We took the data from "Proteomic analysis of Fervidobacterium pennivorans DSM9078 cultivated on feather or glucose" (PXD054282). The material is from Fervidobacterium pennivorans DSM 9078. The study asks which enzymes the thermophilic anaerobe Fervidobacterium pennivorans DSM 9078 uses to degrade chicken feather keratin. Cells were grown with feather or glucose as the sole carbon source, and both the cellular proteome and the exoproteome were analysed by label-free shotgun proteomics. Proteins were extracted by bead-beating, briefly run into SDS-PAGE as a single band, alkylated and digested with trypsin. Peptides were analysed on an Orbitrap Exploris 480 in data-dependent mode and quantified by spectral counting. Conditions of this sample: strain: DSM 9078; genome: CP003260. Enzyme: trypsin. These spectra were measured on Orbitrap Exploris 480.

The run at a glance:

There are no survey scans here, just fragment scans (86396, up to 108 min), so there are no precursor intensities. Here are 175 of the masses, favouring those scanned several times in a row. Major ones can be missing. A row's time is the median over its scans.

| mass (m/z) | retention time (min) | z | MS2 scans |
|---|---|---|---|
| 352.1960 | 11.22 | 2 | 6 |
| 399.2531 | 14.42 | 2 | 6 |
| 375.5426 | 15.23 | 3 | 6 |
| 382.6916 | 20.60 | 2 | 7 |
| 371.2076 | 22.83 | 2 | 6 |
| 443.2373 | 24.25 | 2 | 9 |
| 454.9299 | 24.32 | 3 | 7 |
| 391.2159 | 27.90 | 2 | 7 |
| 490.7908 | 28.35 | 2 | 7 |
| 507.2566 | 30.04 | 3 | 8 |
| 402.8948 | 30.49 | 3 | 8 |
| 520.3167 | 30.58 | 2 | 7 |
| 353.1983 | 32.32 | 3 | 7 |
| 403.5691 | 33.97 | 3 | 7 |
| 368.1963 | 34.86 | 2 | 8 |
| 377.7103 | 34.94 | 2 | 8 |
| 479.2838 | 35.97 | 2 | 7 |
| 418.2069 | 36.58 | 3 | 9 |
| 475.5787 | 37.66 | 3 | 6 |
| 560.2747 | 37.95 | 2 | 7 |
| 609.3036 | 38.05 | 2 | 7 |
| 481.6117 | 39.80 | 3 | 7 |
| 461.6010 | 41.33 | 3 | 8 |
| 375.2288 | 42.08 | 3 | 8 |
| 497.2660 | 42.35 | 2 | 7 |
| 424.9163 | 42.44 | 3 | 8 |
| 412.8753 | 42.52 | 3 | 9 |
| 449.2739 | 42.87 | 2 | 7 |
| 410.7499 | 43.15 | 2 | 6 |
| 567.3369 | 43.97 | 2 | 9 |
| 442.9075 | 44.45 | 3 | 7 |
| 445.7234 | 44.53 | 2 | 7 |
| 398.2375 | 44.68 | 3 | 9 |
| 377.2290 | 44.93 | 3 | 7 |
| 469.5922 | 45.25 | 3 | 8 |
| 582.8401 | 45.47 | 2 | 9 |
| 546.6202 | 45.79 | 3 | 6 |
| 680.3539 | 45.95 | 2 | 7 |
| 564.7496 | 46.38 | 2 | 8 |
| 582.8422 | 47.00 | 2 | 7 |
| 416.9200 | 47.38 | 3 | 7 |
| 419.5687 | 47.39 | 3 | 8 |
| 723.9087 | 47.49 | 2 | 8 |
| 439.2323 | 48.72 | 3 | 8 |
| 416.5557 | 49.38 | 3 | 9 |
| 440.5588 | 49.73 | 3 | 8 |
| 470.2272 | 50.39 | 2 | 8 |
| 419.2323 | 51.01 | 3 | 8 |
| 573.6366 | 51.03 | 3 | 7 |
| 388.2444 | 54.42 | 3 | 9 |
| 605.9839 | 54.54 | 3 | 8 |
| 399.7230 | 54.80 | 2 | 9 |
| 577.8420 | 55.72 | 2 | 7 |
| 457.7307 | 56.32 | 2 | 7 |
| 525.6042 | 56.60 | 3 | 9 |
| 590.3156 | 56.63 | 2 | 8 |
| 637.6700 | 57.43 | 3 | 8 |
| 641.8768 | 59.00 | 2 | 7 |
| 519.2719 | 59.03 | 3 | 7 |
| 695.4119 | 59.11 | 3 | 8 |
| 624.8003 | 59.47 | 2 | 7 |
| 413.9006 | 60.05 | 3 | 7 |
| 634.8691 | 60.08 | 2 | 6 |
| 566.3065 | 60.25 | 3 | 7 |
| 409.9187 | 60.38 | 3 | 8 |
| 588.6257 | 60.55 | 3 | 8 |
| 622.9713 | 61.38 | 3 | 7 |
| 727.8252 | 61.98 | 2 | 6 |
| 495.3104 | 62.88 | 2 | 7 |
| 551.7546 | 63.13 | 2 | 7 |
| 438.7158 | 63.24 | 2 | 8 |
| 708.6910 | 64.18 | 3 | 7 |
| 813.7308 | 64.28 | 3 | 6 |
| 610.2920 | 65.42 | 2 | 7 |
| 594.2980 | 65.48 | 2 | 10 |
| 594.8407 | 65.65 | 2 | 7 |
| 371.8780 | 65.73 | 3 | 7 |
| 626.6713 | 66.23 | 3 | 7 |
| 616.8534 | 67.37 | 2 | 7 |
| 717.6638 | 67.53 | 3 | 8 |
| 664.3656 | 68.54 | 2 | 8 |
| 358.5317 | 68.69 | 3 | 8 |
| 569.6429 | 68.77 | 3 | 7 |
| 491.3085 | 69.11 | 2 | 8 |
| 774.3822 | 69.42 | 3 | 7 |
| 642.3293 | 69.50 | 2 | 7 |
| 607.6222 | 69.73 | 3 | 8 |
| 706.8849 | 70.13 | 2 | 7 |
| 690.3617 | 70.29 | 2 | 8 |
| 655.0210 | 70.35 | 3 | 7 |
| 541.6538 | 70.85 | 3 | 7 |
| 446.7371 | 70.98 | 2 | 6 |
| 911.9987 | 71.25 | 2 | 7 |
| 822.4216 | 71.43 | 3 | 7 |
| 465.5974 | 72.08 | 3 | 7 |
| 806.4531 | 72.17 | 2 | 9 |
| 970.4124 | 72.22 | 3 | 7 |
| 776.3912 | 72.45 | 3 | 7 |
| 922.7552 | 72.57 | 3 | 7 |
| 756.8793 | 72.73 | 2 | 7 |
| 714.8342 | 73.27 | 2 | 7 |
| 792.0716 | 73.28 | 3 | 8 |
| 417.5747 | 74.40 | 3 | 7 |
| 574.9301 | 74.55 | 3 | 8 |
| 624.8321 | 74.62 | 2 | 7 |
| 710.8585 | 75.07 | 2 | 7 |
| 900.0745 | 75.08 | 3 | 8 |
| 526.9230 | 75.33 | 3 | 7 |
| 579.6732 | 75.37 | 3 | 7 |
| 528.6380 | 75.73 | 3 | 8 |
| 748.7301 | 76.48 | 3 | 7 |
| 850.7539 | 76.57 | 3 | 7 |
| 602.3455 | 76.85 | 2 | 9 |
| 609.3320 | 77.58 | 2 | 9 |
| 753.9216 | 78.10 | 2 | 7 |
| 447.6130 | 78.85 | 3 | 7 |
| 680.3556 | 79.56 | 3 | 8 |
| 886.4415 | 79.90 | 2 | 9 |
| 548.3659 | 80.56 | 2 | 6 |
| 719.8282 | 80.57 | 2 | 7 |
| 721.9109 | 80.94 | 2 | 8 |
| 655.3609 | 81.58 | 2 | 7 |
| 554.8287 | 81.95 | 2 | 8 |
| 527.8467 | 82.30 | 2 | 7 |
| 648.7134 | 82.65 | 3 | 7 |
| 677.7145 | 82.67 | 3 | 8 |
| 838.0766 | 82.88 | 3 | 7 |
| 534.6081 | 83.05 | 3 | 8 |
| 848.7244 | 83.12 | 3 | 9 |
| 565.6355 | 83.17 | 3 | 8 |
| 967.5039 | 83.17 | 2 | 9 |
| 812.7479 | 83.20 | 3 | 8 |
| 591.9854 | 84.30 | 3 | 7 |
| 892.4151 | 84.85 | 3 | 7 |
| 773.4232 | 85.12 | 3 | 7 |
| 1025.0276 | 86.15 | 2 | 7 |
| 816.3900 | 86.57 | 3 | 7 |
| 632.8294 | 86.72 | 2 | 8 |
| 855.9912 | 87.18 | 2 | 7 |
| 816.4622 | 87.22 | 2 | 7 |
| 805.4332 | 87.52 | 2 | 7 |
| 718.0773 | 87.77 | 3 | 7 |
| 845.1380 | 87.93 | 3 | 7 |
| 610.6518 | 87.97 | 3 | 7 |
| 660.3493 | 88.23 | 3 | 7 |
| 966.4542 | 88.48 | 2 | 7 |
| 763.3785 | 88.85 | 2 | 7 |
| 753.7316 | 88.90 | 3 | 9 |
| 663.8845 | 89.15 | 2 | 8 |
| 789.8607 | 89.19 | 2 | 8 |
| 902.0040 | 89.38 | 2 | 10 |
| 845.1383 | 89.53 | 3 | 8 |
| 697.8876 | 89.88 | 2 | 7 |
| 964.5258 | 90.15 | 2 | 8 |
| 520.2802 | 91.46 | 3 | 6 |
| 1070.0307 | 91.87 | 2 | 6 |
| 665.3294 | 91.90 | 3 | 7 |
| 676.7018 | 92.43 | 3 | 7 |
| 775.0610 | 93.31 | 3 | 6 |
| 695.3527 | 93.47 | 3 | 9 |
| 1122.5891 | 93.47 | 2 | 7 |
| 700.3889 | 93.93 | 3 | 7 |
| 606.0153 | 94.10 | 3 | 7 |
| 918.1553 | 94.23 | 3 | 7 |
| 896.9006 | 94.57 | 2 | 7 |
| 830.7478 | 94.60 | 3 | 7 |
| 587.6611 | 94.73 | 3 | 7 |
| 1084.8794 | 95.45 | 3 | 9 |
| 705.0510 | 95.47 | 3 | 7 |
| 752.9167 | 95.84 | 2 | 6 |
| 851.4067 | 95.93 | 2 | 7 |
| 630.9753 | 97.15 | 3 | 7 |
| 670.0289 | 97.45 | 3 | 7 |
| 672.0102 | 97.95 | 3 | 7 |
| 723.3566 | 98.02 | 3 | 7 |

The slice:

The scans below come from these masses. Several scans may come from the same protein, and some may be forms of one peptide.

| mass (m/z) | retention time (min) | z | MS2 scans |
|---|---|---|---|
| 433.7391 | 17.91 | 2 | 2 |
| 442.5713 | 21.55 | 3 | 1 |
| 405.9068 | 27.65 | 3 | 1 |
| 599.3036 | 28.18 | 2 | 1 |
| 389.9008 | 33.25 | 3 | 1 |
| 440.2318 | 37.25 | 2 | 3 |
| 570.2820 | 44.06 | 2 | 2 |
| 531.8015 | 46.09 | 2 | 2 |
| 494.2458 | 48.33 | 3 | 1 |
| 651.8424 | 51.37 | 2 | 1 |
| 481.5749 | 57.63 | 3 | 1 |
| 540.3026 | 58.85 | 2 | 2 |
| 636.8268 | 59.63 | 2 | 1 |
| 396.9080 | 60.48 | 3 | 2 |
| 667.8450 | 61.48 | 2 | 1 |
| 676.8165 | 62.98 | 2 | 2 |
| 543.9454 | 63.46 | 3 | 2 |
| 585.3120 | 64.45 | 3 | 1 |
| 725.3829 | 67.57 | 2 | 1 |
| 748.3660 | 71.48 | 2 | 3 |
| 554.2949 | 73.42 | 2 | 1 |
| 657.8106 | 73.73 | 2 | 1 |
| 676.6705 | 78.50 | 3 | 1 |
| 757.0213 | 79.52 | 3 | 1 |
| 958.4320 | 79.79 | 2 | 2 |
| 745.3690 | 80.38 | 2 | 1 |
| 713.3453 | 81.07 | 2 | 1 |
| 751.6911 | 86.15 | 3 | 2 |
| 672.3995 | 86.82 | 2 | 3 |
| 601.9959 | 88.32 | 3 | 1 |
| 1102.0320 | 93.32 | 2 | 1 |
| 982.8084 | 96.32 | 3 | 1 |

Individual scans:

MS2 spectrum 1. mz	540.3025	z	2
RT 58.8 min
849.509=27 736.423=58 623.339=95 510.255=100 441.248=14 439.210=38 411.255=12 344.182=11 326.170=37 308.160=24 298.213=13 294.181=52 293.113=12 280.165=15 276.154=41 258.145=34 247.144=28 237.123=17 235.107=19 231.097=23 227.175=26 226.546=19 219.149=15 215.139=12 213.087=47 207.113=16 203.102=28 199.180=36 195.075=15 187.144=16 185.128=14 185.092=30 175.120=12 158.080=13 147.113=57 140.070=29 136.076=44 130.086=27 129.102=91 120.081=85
Annotated peaks: y1 +K 147.113, y2 +E 276.154, y4 +AY 510.255, y5 +I 623.339, y6 +L 736.423, y7 +L 849.509, b2 +ET 231.097, b3 +L 344.182, y1-18 129.102, y1-17 130.086, y2-18 258.145, b2-18 213.087, b3-18 326.170, a2 203.102, int. IA 185.128, int. TL-28 187.144, int. LL-28 199.180, int. AY-28 207.113, int. TL 215.139, int. LL 227.175, int. AY 235.107, int. YE 293.113, int. LIA 298.213, Imm-Y 136.076
Suggested sequence: ETLLIAYEK
Match probability: 99%
Other contenders: nothing close

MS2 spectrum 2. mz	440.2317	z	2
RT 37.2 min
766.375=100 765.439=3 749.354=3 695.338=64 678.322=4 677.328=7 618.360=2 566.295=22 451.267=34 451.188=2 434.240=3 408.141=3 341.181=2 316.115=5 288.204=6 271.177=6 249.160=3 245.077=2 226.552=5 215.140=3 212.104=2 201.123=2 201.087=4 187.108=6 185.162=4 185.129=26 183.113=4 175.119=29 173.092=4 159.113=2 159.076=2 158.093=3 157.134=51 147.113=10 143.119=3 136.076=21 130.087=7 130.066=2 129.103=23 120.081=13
Annotated peaks: y1 +R 175.119, y2 +L 288.204, y3 +Y 451.267, y4 +D 566.295, y5 +E 695.338, y6 +A 766.375, b2 +IA 185.129, y1-17 158.093, y2-17 271.177, y3-17 434.240, y5-18 677.328, y6-17 749.354, a2 157.134, int. AE-28 173.092, int. AE 201.087, int. ED 245.077, int. AED 316.115, int. EDY 408.141, Imm-Y 136.076
Suggested sequence: IAEDYLR
Match probability: 99%
Other contenders: nothing close

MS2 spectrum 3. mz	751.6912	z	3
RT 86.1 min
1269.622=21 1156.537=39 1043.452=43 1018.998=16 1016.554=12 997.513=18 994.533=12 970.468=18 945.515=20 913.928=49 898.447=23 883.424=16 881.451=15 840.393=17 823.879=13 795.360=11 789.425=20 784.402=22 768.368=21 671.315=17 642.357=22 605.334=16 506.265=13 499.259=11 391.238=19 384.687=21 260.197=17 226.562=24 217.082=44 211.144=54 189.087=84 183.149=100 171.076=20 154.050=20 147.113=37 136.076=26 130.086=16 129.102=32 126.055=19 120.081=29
Annotated peaks: y1 +K 147.113, y2 +L 260.197, y3 +M 391.238, y4 +D 506.265, y5 +V 605.334, y7 +YD 883.424, y8 +C[Carbamidomethyl] 1043.452, y9 +I 1156.537, y10 +L 1269.622, y14(2+) 840.393, y15(2+) +F 913.928, y16(2+) +L 970.468, y17(2+) +P 1018.998, b2 +SE 217.082, y1-18 129.102, y1-17 130.086, a2 189.087, int. PL-28 183.149, int. PL 211.144, Imm-F 120.081, Imm-Y 136.076
Suggested sequence: SEPLFSEGHLIC[Carbamidomethyl]YDVDMLK
Match probability: 99%
Other contenders: nothing close
Probably co-isolated: HAVALYENVLEAGVFPVSSPR, 3+, precursor 752.40. Ions: y6 642.357, b7 784.402, y7 789.425, b8 898.447, y9 945.515, b9 997.513, y10 1016.554

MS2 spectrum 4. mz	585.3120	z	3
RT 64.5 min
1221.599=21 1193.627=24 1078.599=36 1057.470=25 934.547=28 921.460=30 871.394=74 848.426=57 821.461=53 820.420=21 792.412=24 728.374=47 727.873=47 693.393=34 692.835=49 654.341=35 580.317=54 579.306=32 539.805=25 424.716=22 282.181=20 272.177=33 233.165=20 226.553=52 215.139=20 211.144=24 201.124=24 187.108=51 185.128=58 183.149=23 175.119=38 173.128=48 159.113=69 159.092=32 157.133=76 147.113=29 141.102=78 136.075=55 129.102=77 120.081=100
Annotated peaks: y1 +R 175.119, y4 +YNK 580.317, y6 +QI 821.461, y7 +L 934.547, y9 +GS 1078.599, y9(2+) 539.805, y10 +D 1193.627, y11(2+) +N 654.341, y12(2+) +F 727.873, b2 +VS 187.108, b3-18 282.181, a2 159.113, parent-18(3+) 579.306, int. SI-28 173.128, int. SI 201.124, Imm-F 120.081, Imm-Y 136.075, y12(2+)+i 728.374
Suggested sequence: VSIFNDGSLQIYNKR
Match probability: 99%
Other contenders: nothing close

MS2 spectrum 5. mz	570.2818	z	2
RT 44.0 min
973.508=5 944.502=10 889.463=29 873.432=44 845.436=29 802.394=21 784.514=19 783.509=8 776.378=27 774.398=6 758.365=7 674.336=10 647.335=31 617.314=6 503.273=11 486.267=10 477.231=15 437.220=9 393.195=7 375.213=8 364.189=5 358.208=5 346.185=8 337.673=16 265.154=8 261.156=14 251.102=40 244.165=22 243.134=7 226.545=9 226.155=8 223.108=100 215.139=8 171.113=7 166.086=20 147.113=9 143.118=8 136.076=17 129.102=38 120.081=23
Annotated peaks: y1 +K 147.113, y2 +N 261.156, y4 +SE 477.231, y6 +GL 647.335, y7 +E 776.378, y8 +L 889.463, b2 +SY 251.102, b3 +L 364.189, y1-18 129.102, y7-18 758.365, a2 223.108, int. GL-28 143.118, int. GL 171.113, int. LE-28 215.139, int. LE 243.134, Imm-Y 136.076
Suggested sequence: SYLEGLSENK
Match probability: 99%
Other contenders: nothing close

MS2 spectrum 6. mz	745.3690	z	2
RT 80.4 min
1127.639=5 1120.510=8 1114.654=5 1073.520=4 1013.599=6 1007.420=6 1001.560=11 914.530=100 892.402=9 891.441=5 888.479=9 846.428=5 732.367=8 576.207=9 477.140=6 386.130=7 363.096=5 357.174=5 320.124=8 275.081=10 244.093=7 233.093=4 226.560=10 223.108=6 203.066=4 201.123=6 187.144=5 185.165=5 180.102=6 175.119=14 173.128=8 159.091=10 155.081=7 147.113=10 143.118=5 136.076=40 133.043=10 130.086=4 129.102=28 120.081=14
Annotated peaks: y1 +R 175.119, y8 914.530, y9 +V 1013.599, y10 +N 1127.639, b2 +SD 203.066, b3 +C[Carbamidomethyl] 363.096, b4 +N 477.140, b5 +V 576.207, Imm-C(cam) 133.043
Suggested sequence: SDC[Carbamidomethyl]NVPSLESLIR
Match probability: 90%
Other contenders: nothing close

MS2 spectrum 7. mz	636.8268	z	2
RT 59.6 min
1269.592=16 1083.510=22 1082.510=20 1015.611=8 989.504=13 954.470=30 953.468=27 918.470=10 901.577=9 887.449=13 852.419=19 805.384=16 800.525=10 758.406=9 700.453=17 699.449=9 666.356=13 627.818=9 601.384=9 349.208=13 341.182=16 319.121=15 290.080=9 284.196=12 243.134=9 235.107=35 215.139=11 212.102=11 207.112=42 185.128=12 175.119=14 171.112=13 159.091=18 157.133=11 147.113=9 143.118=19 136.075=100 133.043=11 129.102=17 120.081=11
Annotated peaks: y1 +K 147.113, y3 +TT 349.208, y6 +YFV 758.406, y7 +E 887.449, y1-18 129.102, parent-18(2+) 627.818, Imm-F 120.081, Imm-Y 136.075
Suggested sequence: QSGIEYFVTTK
Match probability: 90%
Other contenders: nothing close
Probably co-isolated: YALEC[Carbamidomethyl]WETGESFKER, 3+, precursor 635.62. Ions: y1 175.119, b2 235.107, y5 666.356, y7 852.419, y8 953.468, y9 1082.510

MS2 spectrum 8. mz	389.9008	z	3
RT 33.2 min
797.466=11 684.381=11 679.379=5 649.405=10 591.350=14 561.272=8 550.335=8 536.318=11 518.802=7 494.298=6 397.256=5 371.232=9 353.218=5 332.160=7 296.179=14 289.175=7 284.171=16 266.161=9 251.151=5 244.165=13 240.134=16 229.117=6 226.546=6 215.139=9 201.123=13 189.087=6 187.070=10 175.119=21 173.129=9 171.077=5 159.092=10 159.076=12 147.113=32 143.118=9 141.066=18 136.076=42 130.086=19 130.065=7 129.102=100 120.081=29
Annotated peaks: y1 +K 147.113, y2 +H 284.171, y3 +I 397.256, y5 +TW 684.381, y6 +L 797.466, b3 +IEK 371.232, y1-18 129.102, y1-17 130.086, y2-18 266.161, y8-18(2+) 518.802, b3-18 353.218, a2 215.139, Imm-W 159.092
Suggested sequence: IEKLTWIHK
Match probability: 99%
Other contenders: nothing close

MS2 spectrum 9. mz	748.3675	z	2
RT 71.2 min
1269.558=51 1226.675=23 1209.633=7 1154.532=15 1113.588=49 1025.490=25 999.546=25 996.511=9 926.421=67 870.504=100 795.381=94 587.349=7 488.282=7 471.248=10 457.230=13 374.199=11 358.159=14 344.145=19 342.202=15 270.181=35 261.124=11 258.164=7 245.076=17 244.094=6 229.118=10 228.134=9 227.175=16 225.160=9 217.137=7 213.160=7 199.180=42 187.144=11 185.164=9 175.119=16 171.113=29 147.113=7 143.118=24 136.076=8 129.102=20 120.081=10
Annotated peaks: y1 +R 175.119, y6 795.381, y7 +M 926.421, y8 +V 1025.490, y9 +E 1154.532, y10 +D 1269.558, b2 +IL 227.175, b3 +D 342.202, b4 +E 471.248, a2 199.180, int. LD 229.118, int. DE 245.076, int. PY 261.124, int. DEV 344.145, int. LDE 358.159, int. LDEV 457.230, Imm-Y 136.076
Suggested sequence: ILDEVMPYC[Carbamidomethyl]VTR
Match probability: 99%
Other contenders: nothing close
Probably co-isolated: GIVLNEPSVVAIER, 2+, precursor 748.43. Ions: b2 171.113, b3 270.181, y4 488.282, y5 587.349, y8 870.504, y9 999.546, y10 1113.588, y11 1226.675

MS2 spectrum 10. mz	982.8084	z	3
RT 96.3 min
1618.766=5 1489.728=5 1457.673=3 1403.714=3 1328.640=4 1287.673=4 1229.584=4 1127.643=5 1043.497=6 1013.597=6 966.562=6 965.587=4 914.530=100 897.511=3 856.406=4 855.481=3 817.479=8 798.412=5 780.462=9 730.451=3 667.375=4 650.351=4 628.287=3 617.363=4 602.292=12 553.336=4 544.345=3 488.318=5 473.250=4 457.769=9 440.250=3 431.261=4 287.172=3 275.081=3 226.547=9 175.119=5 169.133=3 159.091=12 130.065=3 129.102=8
Relative to scan 6, this peptide measures about 1456.68 Da heavier. Recurring here: scan 6's y1, y8, y9 and y10.
Annotated peaks: y1 +R 175.119, y4 +SLI 488.318, y5 +E 617.363, y6 +L 730.451, y7 +S 817.479, y8 +P 914.530, y8(2+) 457.769, y9 +V 1013.597, y10 +N 1127.643, y11 +C[Carbamidomethyl] 1287.673, y13 +SD 1489.728, y14 +E 1618.766, b3 +TGK 287.172, b4 +W 473.250, b5 +E 602.292, b7 +PV 798.412, b10 +GGM 1043.497, b11 +W 1229.584, b12 +V 1328.640, b13 +E 1457.673, y8-17 897.511, int. C[Carbamidomethyl]N 275.081, int. PVGGMW 628.287, Imm-W 159.091
Suggested sequence: TGKWEPVGGMWVESDC[Carbamidomethyl]NVPSLESLIR
Match probability: 99%
Other contenders: nothing close

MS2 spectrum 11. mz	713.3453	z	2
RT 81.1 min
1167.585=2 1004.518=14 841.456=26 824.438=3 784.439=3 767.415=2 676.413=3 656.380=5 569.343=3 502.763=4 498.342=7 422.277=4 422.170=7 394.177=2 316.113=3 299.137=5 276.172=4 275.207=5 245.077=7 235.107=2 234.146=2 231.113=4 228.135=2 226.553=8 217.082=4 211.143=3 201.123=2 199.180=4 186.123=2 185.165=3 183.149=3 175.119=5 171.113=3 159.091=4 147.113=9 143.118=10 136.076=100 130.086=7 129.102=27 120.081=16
Annotated peaks: y1 +K 147.113, y2 +K 275.207, y3 +F 422.277, y4 +F 569.343, y5 +S 656.380, y6 +Q 784.439, y7 +G 841.456, y8 +Y 1004.518, y8(2+) 502.763, y9 +Y 1167.585, b3 +[Gln->pyro-Glu]-QFY 422.170, y1-18 129.102, y1-17 130.086, y6-17 767.415, y7-17 824.438, a2 231.113, a3 394.177, int. SF 235.107, int. FK 276.172, Imm-F 120.081, Imm-Y 136.076
Suggested sequence: [Gln->pyro-Glu]-QFYYGQSFFKK
Match probability: 99%
Other contenders: nothing close

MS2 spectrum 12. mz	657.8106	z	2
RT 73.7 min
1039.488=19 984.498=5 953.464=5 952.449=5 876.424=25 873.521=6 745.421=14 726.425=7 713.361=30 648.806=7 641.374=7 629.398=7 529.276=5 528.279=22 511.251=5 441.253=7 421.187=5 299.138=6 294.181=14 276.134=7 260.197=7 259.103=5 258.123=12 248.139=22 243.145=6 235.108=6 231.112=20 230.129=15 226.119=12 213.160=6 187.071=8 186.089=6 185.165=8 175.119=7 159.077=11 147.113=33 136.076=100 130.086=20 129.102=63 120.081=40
Annotated peaks: y1 +K 147.113, y2 +F 294.181, y3 +F 441.253, y4 +S 528.279, y6 +GQ 713.361, y7 +Y 876.424, y8 +Y 1039.488, b2 +QF 276.134, y1-18 129.102, y1-17 130.086, y4-17 511.251, b2-18 258.123, b3-18 421.187, a2 248.139, parent-18(2+) 648.806, int. GQ 186.089, int. SF 235.108, Imm-F 120.081, Imm-Y 136.076
Suggested sequence: QFYYGQSFFK
Match probability: 99%
Other contenders: nothing close

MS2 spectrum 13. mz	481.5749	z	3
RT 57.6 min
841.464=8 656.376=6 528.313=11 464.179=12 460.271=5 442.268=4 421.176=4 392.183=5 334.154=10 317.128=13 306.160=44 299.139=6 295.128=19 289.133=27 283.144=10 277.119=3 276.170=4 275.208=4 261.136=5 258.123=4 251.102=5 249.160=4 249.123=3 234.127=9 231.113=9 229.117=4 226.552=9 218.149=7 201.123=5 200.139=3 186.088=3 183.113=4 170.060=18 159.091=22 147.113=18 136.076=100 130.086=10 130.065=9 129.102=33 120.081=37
Relative to scan 11, this peptide measures about 17.03 Da heavier. The peaks in common include scan 11's y1, y2, y5 and y7.
Annotated peaks: y1 +K 147.113, y2 +K 275.208, y5 +SFF 656.376, y7 +GQ 841.464, y1-18 129.102, y1-17 130.086, b2-18 258.123, Imm-F 120.081, Imm-Y 136.076
Suggested sequence: QFYYGQSFFKK
Match probability: 90%
Other contenders: nothing close

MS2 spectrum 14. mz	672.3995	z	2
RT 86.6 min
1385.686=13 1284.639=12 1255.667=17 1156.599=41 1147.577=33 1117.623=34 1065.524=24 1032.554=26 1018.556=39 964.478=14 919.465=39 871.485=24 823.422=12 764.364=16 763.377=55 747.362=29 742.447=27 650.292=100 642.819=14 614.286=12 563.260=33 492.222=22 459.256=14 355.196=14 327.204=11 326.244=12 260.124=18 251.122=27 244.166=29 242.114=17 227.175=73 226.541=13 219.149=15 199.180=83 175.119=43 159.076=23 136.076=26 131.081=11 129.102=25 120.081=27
Annotated peaks: y2 +PK 244.166, y4 +SQ 459.256, y7 +GLL 742.447, y8 +E 871.485, y9 +F 1018.556, y10 +V 1117.623, b2 +II 227.175, b3 +V 326.244, y1-18 129.102, y3-17 355.196, a2 199.180, Imm-F 120.081
Suggested sequence: IIVFEGLLSQPK
Match probability: 99%
Other contenders: nothing close
Probably co-isolated: TGTIFITHDLGVISAMADR, 3+, precursor 673.35. Ions: b2 159.076, y1 175.119, b3 260.124, y4 492.222, y5 563.260, y6 650.292, y7 763.377, y9 919.465, y10 1032.554, y11 1147.577, b11 1156.599, b12 1255.667, y12 1284.639, y13 1385.686

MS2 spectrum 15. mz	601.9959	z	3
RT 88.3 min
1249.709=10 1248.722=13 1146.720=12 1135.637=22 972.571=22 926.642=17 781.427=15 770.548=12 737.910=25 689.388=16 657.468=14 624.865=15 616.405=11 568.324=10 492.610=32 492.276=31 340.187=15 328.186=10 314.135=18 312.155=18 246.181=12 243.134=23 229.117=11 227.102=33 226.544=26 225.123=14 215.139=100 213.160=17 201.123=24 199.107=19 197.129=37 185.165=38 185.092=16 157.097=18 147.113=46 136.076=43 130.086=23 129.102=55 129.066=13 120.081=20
Annotated peaks: y1 +K 147.113, y2 +V 246.181, y5 +KEL 616.405, y8 +NEI 972.571, y9 +Y 1135.637, y9(2+) 568.324, y10 +L 1248.722, y10(2+) 624.865, y11(2+) +E 689.388, y12(2+) +P 737.910, y12(3+) 492.276, y13(2+) +S 781.427, b2 +EI 243.134, y1-18 129.102, y1-17 130.086, b2-18 225.123, b3-18 312.155, a2 215.139, int. SP-28 157.097, int. SP 185.092, int. PE-28 199.107, int. IS 201.123, int. PE 227.102, int. SPE 314.135, int. PEL 340.187, Imm-Y 136.076, y12(3+)+i 492.610
Suggested sequence: EISPELYNEIKELVK
Match probability: 99%
Other contenders: nothing close
Probably co-isolated: VLDIGC[Carbamidomethyl]GYGVIGIVLKK, 3+, precursor 602.02. Ions: b2 213.160, b3 328.186, y6 657.468, y7 770.548, y9 926.642, y11 1146.720

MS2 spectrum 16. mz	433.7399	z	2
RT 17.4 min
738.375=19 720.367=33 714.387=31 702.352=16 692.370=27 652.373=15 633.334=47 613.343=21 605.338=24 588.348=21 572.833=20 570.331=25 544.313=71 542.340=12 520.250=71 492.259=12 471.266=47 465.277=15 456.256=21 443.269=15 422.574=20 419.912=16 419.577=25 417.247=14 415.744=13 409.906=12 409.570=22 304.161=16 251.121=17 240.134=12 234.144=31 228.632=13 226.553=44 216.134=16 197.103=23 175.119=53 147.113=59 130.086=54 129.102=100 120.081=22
Annotated peaks: y1 +K 147.113, y2 +S 234.144, b4 520.250, b5 +L 633.334, b6 +S 720.367, y1-18 129.102, y1-17 130.086, y2-18 216.134, b6-18 702.352, a4 492.259, a5 605.338, a6 692.370, Imm-F 120.081
Suggested sequence: FRSELSK
Match probability: 40%
Other contenders: nothing close

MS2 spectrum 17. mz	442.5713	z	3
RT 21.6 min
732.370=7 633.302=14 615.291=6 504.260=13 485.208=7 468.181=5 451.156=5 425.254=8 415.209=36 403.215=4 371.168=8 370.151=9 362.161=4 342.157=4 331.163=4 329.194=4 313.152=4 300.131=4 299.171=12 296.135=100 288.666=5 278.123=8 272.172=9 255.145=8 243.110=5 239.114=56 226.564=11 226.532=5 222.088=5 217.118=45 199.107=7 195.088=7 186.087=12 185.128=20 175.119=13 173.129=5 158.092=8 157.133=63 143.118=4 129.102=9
Annotated peaks: y1 +R 175.119, y2 +P 272.172, y3 +M 403.215, y4 +T 504.260, y5 +E 633.302, y6 +V 732.370, y1-17 158.092, y2-17 255.145, y5-18 615.291, b5-18(2+) 288.666
Suggested sequence: KHNLTVETMPR
Match probability: 99%
Other contenders: nothing close

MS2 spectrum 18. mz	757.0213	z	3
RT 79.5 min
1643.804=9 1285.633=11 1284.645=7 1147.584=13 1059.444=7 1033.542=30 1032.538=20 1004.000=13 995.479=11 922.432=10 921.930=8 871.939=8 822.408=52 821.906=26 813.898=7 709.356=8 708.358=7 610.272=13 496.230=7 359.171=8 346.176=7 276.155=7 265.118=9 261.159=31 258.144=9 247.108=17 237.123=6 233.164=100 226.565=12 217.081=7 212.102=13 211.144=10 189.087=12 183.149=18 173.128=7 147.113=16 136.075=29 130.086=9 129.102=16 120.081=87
Against scan 3, the neutral mass is about 15.99 Da heavier. The peaks in common include scan 3's b2 and y1. Moved by the same mass, divided by the ion's charge: scan 3's y8 to 1059.444, y10 to 1285.633, y15(2+) to 921.930.
Annotated peaks: y1 +K 147.113, y8 1059.444, y10 +LI 1285.633, y15(2+) 921.930, b2 +SE 217.081, y1-18 129.102, y1-17 130.086, a2 189.087, Imm-F 120.081, Imm-Y 136.075, y15(2+)+i 922.432
Suggested sequence: SEPLFSEGHLIC[Carbamidomethyl]YDVDM[Oxidation]LK
Match probability: 90%
Other contenders: nothing close

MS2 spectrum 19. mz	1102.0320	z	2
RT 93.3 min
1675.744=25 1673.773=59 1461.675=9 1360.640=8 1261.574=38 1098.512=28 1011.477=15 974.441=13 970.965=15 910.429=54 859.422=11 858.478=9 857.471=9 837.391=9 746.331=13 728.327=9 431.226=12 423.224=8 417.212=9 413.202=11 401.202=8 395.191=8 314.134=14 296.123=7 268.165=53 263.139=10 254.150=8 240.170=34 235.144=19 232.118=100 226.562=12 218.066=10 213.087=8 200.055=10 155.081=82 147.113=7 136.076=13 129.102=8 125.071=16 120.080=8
Annotated peaks: y1 +K 147.113, y3 +FE 423.224, y7 910.429, y8 +T 1011.477, y9 +S 1098.512, y10 +Y 1261.574, y11 +V 1360.640, y12 +T 1461.675, y14 +PD 1673.773, y14(2+) 837.391, y17(2+) +PGI 970.965, b2 +YV 263.139, b4 +PG 417.212, y1-18 129.102, a2 235.144, int. VPG 254.150, int. PGI 268.165, int. PDT-18 296.123, int. PDT 314.134, int. PDTV 413.202, Imm-F 120.080, Imm-Y 136.076
Suggested sequence: YVPGIPDTVYSTPENFFEK
Match probability: 99%
Other contenders: nothing close

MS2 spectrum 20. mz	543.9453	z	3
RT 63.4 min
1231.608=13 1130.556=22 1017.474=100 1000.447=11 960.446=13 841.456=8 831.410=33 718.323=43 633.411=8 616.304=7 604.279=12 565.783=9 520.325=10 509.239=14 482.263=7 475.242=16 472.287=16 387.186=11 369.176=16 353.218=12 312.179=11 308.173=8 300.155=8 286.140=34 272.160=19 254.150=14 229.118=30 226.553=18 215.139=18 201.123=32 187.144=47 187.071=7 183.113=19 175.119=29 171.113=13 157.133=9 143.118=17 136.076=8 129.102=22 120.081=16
Annotated peaks: y1 +R 175.119, y2 +H 312.179, y3 +Y 475.242, y4 +E 604.279, y5 +N 718.323, y6 +I 831.410, y7 +E 960.446, y8 +G 1017.474, y8(2+) 509.239, y9 +L 1130.556, y9(2+) 565.783, y10 +T 1231.608, y10(2+) 616.304, b2 +LD 229.118, b3 +G 286.140, y8-17 1000.447, b5-18 482.263, a2 201.123, int. GL-28 143.118, int. GL 171.113, int. GE 187.071, int. LT-28 187.144, int. LT 215.139, int. GLT-18 254.150, int. GLT 272.160, int. LGE 300.155, int. DGLT 387.186, Imm-Y 136.076
Suggested sequence: LDGLTLGEINEYHR
Match probability: 99%
Other contenders: nothing close

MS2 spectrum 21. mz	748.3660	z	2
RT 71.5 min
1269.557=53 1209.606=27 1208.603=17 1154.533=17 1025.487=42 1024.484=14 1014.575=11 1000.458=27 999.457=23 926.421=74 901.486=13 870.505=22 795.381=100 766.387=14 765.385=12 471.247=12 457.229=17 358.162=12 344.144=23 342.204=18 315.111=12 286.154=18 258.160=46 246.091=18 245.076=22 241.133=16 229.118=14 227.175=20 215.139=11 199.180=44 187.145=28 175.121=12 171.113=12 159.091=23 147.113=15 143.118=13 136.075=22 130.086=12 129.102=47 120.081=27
The same precursor as scan 9 and at about the same time. Shared peaks include scan 9's b3, b4, y1, y6, y7, y8, y9 and y10.
Annotated peaks: y1 +R 175.121, y6 795.381, y7 +M 926.421, y8 +V 1025.487, y9 +E 1154.533, y10 +D 1269.557, b2 +IL 227.175, b3 +D 342.204, b4 +E 471.247, a2 199.180, int. LD 229.118, int. DE 245.076, int. DEV 344.144, int. LDE 358.162, int. LDEV 457.229, Imm-Y 136.075
Suggested sequence: ILDEVMPYC[Carbamidomethyl]VTR
Match probability: 99%
Other contenders: nothing close

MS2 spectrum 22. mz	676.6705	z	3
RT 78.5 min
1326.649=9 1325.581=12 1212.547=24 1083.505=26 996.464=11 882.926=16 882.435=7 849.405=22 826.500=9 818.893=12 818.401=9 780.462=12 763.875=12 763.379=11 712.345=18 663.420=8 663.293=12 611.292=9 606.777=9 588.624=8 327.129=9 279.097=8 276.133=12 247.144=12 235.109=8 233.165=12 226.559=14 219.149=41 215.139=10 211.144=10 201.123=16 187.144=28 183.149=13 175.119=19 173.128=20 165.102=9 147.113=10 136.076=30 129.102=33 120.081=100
Annotated peaks: y1 +R 175.119, y4 +C[Carbamidomethyl]YL 611.292, y5 +T 712.345, y6 +H 849.405, y7 +F 996.464, y8 +S 1083.505, y9 +E 1212.547, y9(2+) 606.777, y12(2+) +SLL 763.379, b2 +VF 247.144, y13-18(2+) 818.401, y13-17(2+) 818.893, y14-18(2+) 882.435, y14-17(2+) 882.926, a2 219.149, int. SL-28 173.128, int. SL 201.123, int. SF 235.109, int. FQ 276.133, Imm-F 120.081, Imm-Y 136.076, y12(2+)+i 763.875
Suggested sequence: VFQQSLLESFHTC[Carbamidomethyl]YLR
Match probability: 99%
Other contenders: nothing close

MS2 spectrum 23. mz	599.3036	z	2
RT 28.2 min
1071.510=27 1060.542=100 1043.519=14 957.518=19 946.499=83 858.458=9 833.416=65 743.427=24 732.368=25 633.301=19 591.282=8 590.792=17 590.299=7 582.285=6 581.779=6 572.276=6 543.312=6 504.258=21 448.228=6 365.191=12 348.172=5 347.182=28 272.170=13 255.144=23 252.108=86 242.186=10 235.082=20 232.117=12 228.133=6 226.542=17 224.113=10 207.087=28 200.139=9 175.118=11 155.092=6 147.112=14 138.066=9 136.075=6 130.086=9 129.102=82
Against scan 17, this peptide measures about 128.10 Da lighter. Shared peaks include that scan's y1, y2, y4, y5 and y6.
Annotated peaks: y1 +R 175.118, y2 +P 272.170, y4 +TM 504.258, y5 +E 633.301, y6 +V 732.368, y7 +T 833.416, y8 +L 946.499, y9 +N 1060.542, b2 +HN 252.108, b3 +L 365.191, y2-17 255.144, y9-17 1043.519, b2-17 235.082, b3-18 347.182, b4-18 448.228, a2 224.113, parent-18(2+) 590.299, parent-17(2+) 590.792, int. NL-28 200.139, int. NL 228.133
Suggested sequence: HNLTVETMPR
Match probability: 99%
Other contenders: nothing close

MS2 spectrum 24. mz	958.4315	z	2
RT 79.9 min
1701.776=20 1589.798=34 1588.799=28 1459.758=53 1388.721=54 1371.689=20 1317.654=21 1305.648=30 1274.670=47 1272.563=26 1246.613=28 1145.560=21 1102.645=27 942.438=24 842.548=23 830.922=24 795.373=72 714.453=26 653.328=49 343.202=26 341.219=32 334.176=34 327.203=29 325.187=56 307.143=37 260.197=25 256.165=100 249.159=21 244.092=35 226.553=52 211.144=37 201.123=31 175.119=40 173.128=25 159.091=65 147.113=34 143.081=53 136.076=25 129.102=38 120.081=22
Annotated peaks: y1 +K 147.113, y2 +C[Carbamidomethyl] 307.143, y6 795.373, y7 +F 942.438, y10 +SNE 1272.563, y1-18 129.102, Imm-F 120.081, Imm-Y 136.076, Imm-W 159.091
Suggested sequence: LTWNESNEFPYDIC[Carbamidomethyl]K
Match probability: 90%
Other contenders: nothing close
Probably co-isolated: AALAEANGDMEKAIEILR, 2+, precursor 958.00. Ions: b2 143.081, y1 175.119, b3 256.165, b4 327.203, y6 714.453, y7 842.548, y11 1274.670, y12 1388.721, y13 1459.758, y14 1588.799

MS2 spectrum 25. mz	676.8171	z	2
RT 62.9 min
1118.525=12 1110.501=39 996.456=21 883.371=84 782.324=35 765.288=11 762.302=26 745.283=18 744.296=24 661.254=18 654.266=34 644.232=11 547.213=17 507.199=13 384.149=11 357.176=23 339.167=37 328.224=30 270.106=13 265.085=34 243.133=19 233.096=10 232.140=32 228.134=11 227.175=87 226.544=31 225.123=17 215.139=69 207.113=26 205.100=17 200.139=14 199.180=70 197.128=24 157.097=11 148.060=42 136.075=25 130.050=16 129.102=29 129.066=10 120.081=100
Annotated peaks: y2 +GR 232.140, y4 +C[Carbamidomethyl]D 507.199, y5 +F 654.266, y6 +Q 782.324, y7 +T 883.371, y8 +L 996.456, y9 +N 1110.501, b2 +EI 243.133, b3 +N 357.176, b2-18 225.123, b3-18 339.167, a2 215.139, int. IN-28 200.139, int. IN 228.134, Imm-F 120.081
Suggested sequence: EINLTQFC[Carbamidomethyl]DGR
Match probability: 99%
Other contenders: nothing close

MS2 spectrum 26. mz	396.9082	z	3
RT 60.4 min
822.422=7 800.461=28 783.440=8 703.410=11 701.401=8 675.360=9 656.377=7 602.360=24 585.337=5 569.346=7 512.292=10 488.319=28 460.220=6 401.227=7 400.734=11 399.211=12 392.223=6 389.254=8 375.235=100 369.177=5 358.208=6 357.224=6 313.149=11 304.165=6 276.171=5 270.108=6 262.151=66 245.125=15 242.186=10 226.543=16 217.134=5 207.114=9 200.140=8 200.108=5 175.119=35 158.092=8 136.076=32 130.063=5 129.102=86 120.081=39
Annotated peaks: y1 +R 175.119, y2 +S 262.151, y3 +L 375.235, y4 +I 488.319, y5 +N 602.360, y6 +T 703.410, y7 +P 800.461, y7(2+) 400.734, b2 +IK 242.186, b3 +F 389.254, b6 +PTN 701.401, y1-17 158.092, y2-17 245.125, y3-18 357.224, y3-17 358.208, y5-17 585.337, y7-17 783.440, y7-17(2+) 392.223, b5-18 569.346, int. KF 276.171, int. PTN 313.149, int. FPTN 460.220, Imm-F 120.081
Suggested sequence: IKFPTNILSR
Match probability: 98%
Other contenders: nothing close

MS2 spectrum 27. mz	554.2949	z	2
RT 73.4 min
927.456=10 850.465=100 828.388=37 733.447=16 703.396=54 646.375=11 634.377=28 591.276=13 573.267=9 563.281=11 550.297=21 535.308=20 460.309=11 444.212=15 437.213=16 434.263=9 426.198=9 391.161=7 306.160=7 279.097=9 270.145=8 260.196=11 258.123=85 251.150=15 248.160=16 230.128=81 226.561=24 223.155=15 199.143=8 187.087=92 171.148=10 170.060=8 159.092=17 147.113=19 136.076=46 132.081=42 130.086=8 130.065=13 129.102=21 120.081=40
Annotated peaks: y1 +K 147.113, y2 +I 260.196, y4 +SL 460.309, y6 +GE 646.375, y7 +G 703.396, y8 +F 850.465, b2 +AW 258.123, y1-18 129.102, y1-17 130.086, a2 230.128, int. FGGE 391.161, Imm-F 120.081, Imm-W 159.092
Suggested sequence: AWFGGESLIK
Match probability: 99%
Other contenders: nothing close
Probably co-isolated: HIGEIYDVVVTSVTK, 3+, precursor 553.97. Ions: y2 248.160, b2 251.150, y4 434.263, b4 437.213, y5 535.308, b5 550.297, y6 634.377, y7 733.447, b7 828.388, b8 927.456

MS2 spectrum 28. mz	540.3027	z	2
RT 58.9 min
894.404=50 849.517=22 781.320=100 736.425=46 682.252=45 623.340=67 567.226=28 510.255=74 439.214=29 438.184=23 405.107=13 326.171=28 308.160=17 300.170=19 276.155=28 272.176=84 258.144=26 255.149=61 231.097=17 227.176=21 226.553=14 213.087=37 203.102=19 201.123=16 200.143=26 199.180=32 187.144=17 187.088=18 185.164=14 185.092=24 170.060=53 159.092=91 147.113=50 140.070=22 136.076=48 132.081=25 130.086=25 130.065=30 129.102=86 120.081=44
Same precursor as scan 1 and at about the same time. Shared peaks include scan 1's b2, y1, y2, y4, y5 and y6.
Annotated peaks: y1 +K 147.113, y2 +E 276.155, y3 +Y 439.214, y4 +A 510.255, y5 +I 623.340, y6 +L 736.425, b2 +ET 231.097, y1-18 129.102, y1-17 130.086, y2-18 258.144, b2-18 213.087, b3-18 326.171, a2 203.102, Imm-Y 136.076
Suggested sequence: ETLLIAYEK
Match probability: 99%
Other contenders: nothing close
Probably co-isolated: WLVDEC[Carbamidomethyl]MK, 2+, precursor 540.75. Ions: b2 300.170, y3 438.184, y4 567.226, y5 682.252, y6 781.320, y7 894.404

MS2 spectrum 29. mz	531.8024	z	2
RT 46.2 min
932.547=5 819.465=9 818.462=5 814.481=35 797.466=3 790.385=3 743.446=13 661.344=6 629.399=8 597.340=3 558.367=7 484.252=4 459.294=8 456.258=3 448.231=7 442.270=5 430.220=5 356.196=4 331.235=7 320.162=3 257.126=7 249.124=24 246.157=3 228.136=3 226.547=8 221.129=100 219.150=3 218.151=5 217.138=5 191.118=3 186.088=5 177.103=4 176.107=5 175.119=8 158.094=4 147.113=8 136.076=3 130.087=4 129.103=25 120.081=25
Annotated peaks: y1 +K 147.113, y2 +A 218.151, y3 +L 331.235, y4 +Q 459.294, y5 +V 558.367, y6 +A 629.399, y7 +N 743.446, y8 +A 814.481, b2 +TF 249.124, b3 +A 320.162, y1-18 129.103, y1-17 130.087, y4-17 442.270, a2 221.129, int. AN-28 158.094, int. AN 186.088, int. VQ 228.136, int. ANA 257.126, int. ANAV 356.196, Imm-F 120.081
Suggested sequence: TFANAVQLAK
Match probability: 99%
Other contenders: nothing close

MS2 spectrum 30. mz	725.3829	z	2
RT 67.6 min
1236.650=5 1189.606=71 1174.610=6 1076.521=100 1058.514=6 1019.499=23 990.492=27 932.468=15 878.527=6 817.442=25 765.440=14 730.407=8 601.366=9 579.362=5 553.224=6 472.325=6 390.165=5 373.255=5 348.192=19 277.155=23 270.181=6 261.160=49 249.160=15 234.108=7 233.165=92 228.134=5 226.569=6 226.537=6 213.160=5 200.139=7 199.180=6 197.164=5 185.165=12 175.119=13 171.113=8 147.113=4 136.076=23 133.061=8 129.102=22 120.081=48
Annotated peaks: y1 +R 175.119, y3 +VV 373.255, y4 +V 472.325, y5 +E 601.366, y6 +E 730.407, y7 +S 817.442, y8 +D 932.468, y9 +S 1019.499, y10 +G 1076.521, y11 +I 1189.606, b2 +FI 261.160, y10-18 1058.514, a2 233.165, int. IG 171.113, Imm-F 120.081
Suggested sequence: FIIGSDSEEVVVR
Match probability: 99%
Other contenders: nothing close

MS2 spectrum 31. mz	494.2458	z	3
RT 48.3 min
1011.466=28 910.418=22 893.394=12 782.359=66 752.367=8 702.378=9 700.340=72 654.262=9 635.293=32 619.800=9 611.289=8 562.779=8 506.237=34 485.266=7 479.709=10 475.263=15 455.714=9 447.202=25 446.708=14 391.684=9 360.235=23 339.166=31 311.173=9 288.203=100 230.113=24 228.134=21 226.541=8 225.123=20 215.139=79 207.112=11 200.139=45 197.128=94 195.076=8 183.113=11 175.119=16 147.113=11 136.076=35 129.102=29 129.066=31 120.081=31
Against scan 25, this peptide measures about 128.10 Da heavier. Shifted by that mass: scan 25's y2 to 360.235 (y3 here), y4 to 635.293 (y5 here), y5 to 782.359 (y6 here), y6 to 910.418 (y7 here), y7 to 1011.466 (y8 here).
Annotated peaks: y1 +K 147.113, y3 +GR 360.235, y4 +D 475.263, y5 +C[Carbamidomethyl] 635.293, y6 +F 782.359, y6(2+) 391.684, y7 +Q 910.418, y7(2+) 455.714, y8 +T 1011.466, y8(2+) 506.237, y9(2+) +L 562.779, y10(2+) +N 619.800, y1-18 129.102, y7-17 893.394, y7-18(2+) 446.708, y7-17(2+) 447.202, y10-17(2+) 611.289, b2-18 225.123, b3-18 339.166, a2 215.139, int. IN-28 200.139, int. IN 228.134, int. TQ 230.113, Imm-F 120.081
Suggested sequence: EINLTQFC[Carbamidomethyl]DGRK
Match probability: 99%
Other contenders: nothing close

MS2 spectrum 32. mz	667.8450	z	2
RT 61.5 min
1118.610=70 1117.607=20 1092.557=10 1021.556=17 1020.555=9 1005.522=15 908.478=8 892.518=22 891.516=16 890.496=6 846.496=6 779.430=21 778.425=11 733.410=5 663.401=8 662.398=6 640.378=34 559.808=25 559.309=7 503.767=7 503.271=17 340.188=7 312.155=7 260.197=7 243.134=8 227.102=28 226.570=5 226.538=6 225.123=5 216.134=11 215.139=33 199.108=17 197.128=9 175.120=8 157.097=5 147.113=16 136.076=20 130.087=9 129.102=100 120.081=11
Compared with scan 15, the neutral mass is about 469.29 Da lighter. Shared peaks include scan 15's b2 and y1. Shifted by that mass, divided by the ion's charge: scan 15's y10 to 779.430 (y6 here), y12(2+) to 503.271 (y8(2+) here).
Annotated peaks: y1 +K 147.113, y2 +I 260.197, y6 779.430, y7 +E 908.478, y8 +P 1005.522, y8(2+) 503.271, y9 +S 1092.557, b2 +EI 243.134, y1-18 129.102, y1-17 130.087, b2-18 225.123, b3-18 312.155, a2 215.139, int. PEL 340.188, Imm-Y 136.076
Suggested sequence: EISPELYNEIK
Match probability: 98%
Other contenders: nothing close

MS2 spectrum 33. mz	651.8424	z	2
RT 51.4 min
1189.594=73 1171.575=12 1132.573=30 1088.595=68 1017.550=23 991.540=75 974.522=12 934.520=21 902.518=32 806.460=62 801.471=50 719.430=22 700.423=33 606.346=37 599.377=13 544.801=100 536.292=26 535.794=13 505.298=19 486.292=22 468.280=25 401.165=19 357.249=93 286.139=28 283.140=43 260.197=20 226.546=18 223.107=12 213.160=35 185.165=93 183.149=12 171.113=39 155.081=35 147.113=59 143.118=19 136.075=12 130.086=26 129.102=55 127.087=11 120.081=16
Annotated peaks: y1 +K 147.113, y2 +L 260.197, y3 +P 357.249, y4 +E 486.292, y5 +I 599.377, y6 +T 700.423, y7 +T 801.471, y8 +T 902.518, y9 +D 1017.550, y10 +D 1132.573, y11 +G 1189.594, b2 +LG 171.113, b3 +D 286.139, b4 +D 401.165, y1-18 129.102, y1-17 130.086, y4-18 468.280, y11-18 1171.575, a2 143.118
Suggested sequence: LGDDTTTIEPLK
Match probability: 99%
Other contenders: nothing close
Probably co-isolated: VLPGQSLTTGSLK, 2+, precursor 650.88. Ions: b2 213.160, y5 505.298, y6 606.346, y7 719.430, y8 806.460, y9 934.520, y10 991.540, y11 1088.595

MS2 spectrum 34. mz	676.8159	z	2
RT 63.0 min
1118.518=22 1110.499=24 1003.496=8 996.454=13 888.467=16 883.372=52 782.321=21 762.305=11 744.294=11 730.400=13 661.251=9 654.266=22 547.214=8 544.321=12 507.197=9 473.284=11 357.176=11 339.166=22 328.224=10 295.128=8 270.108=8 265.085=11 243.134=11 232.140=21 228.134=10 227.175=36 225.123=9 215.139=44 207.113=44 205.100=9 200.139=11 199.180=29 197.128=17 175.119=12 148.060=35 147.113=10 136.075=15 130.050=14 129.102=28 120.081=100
The same precursor as scan 25 and at about the same time. Shared peaks include that scan's b3, y2, y4, y5, y6, y7, y8 and y9.
Annotated peaks: y1 +R 175.119, y2 +G 232.140, y4 +C[Carbamidomethyl]D 507.197, y5 +F 654.266, y6 +Q 782.321, y7 +T 883.372, y8 +L 996.454, y9 +N 1110.499, b2 +EI 243.134, b3 +N 357.176, b2-18 225.123, b3-18 339.166, a2 215.139, int. IN-28 200.139, int. IN 228.134, Imm-F 120.081
Suggested sequence: EINLTQFC[Carbamidomethyl]DGR
Match probability: 99%
Other contenders: nothing close

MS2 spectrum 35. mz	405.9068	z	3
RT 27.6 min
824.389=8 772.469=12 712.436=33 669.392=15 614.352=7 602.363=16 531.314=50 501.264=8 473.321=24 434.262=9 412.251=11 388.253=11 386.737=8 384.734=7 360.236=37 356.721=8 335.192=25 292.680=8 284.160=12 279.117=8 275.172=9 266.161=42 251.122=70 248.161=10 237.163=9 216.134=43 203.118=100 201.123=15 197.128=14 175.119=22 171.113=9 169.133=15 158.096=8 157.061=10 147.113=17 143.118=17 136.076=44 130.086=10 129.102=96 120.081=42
Annotated peaks: y6 614.352, b4 473.321, b5 +E 602.363, b7 +GL 772.469, Imm-F 120.081
Suggested sequence: IIVFEGLLSQP
Match probability: 25%
Other contenders: SDERVKLIQK 15%

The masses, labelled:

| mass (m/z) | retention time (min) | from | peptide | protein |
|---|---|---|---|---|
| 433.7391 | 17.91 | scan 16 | FRSELSK (only a guess) | Alpha-mannosidase (H9UC79), if the peptide is right |
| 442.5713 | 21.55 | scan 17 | KHNLTVETMPR | Alpha-mannosidase (H9UC79) |
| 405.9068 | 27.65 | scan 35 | IIVFEGLLSQP (only a guess) | Alpha-mannosidase (H9UC79), if the peptide is right |
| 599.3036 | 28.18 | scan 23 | HNLTVETMPR | Alpha-mannosidase (H9UC79) |
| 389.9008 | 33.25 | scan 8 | IEKLTWIHK | Alpha-mannosidase (H9UC79) |
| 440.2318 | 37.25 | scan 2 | IAEDYLR | Alpha-mannosidase (H9UC79) |
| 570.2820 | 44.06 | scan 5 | SYLEGLSENK | Alpha-mannosidase (H9UC79) |
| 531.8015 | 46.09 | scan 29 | TFANAVQLAK | Alpha-mannosidase (H9UC79) |
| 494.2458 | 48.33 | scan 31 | EINLTQFC[Carbamidomethyl]DGRK | Alpha-mannosidase (H9UC79) |
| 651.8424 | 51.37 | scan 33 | LGDDTTTIEPLK | Alpha-mannosidase (H9UC79) |
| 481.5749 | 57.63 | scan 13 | QFYYGQSFFKK | Alpha-mannosidase (H9UC79) |
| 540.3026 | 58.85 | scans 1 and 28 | ETLLIAYEK | Alpha-mannosidase (H9UC79) |
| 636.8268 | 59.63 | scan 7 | QSGIEYFVTTK | Alpha-mannosidase (H9UC79) |
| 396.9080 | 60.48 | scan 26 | IKFPTNILSR | Alpha-mannosidase (H9UC79) |
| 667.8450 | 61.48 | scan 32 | EISPELYNEIK | Alpha-mannosidase (H9UC79) |
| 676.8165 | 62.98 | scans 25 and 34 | EINLTQFC[Carbamidomethyl]DGR | Alpha-mannosidase (H9UC79) |
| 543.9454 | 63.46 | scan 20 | LDGLTLGEINEYHR | Alpha-mannosidase (H9UC79) |
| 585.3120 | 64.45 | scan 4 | VSIFNDGSLQIYNKR | Alpha-mannosidase (H9UC79) |
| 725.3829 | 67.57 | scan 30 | FIIGSDSEEVVVR | Alpha-mannosidase (H9UC79) |
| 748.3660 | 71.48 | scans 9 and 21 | ILDEVMPYC[Carbamidomethyl]VTR | Alpha-mannosidase (H9UC79) |
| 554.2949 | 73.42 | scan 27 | AWFGGESLIK | Alpha-mannosidase (H9UC79) |
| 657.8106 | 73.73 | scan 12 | QFYYGQSFFK | Alpha-mannosidase (H9UC79) |
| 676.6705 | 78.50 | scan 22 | VFQQSLLESFHTC[Carbamidomethyl]YLR | Alpha-mannosidase (H9UC79) |
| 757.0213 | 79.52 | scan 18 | SEPLFSEGHLIC[Carbamidomethyl]YDVDM[Oxidation]LK | Alpha-mannosidase (H9UC79) |
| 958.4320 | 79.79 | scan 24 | LTWNESNEFPYDIC[Carbamidomethyl]K | Alpha-mannosidase (H9UC79) |
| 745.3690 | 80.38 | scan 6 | SDC[Carbamidomethyl]NVPSLESLIR | Alpha-mannosidase (H9UC79) |
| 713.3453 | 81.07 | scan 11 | [Gln->pyro-Glu]-QFYYGQSFFKK | Alpha-mannosidase (H9UC79) |
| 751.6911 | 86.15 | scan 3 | SEPLFSEGHLIC[Carbamidomethyl]YDVDMLK | Alpha-mannosidase (H9UC79) |
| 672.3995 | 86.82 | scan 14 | IIVFEGLLSQPK | Alpha-mannosidase (H9UC79) |
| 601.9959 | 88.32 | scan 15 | EISPELYNEIKELVK | Alpha-mannosidase (H9UC79) |
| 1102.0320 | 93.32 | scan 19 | YVPGIPDTVYSTPENFFEK | Alpha-mannosidase (H9UC79) |
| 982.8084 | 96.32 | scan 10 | TGKWEPVGGMWVESDC[Carbamidomethyl]NVPSLESLIR | Alpha-mannosidase (H9UC79) |

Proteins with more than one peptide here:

- Scans 1, 2, 3, 4, 5, 6, 7, 8, 9, 10, 11, 12, 13, 14, 15, 17, 18, 19, 20, 21, 22, 23, 24, 25, 26, 27, 28, 29, 30, 31, 32, 33 and 34: 28 peptides of Alpha-mannosidase (Ferpe_1013, H9UC79). These scans cover residues 15-35, 57-118, 125-143, 186-195, 223-231, 275-284, 304-355, 382-407, 479-497, 535-541, 659-670, 710-724, 795-807, 821-830 and 938-949 of its 1031 residues. Scans 16 and 35 may belong here too.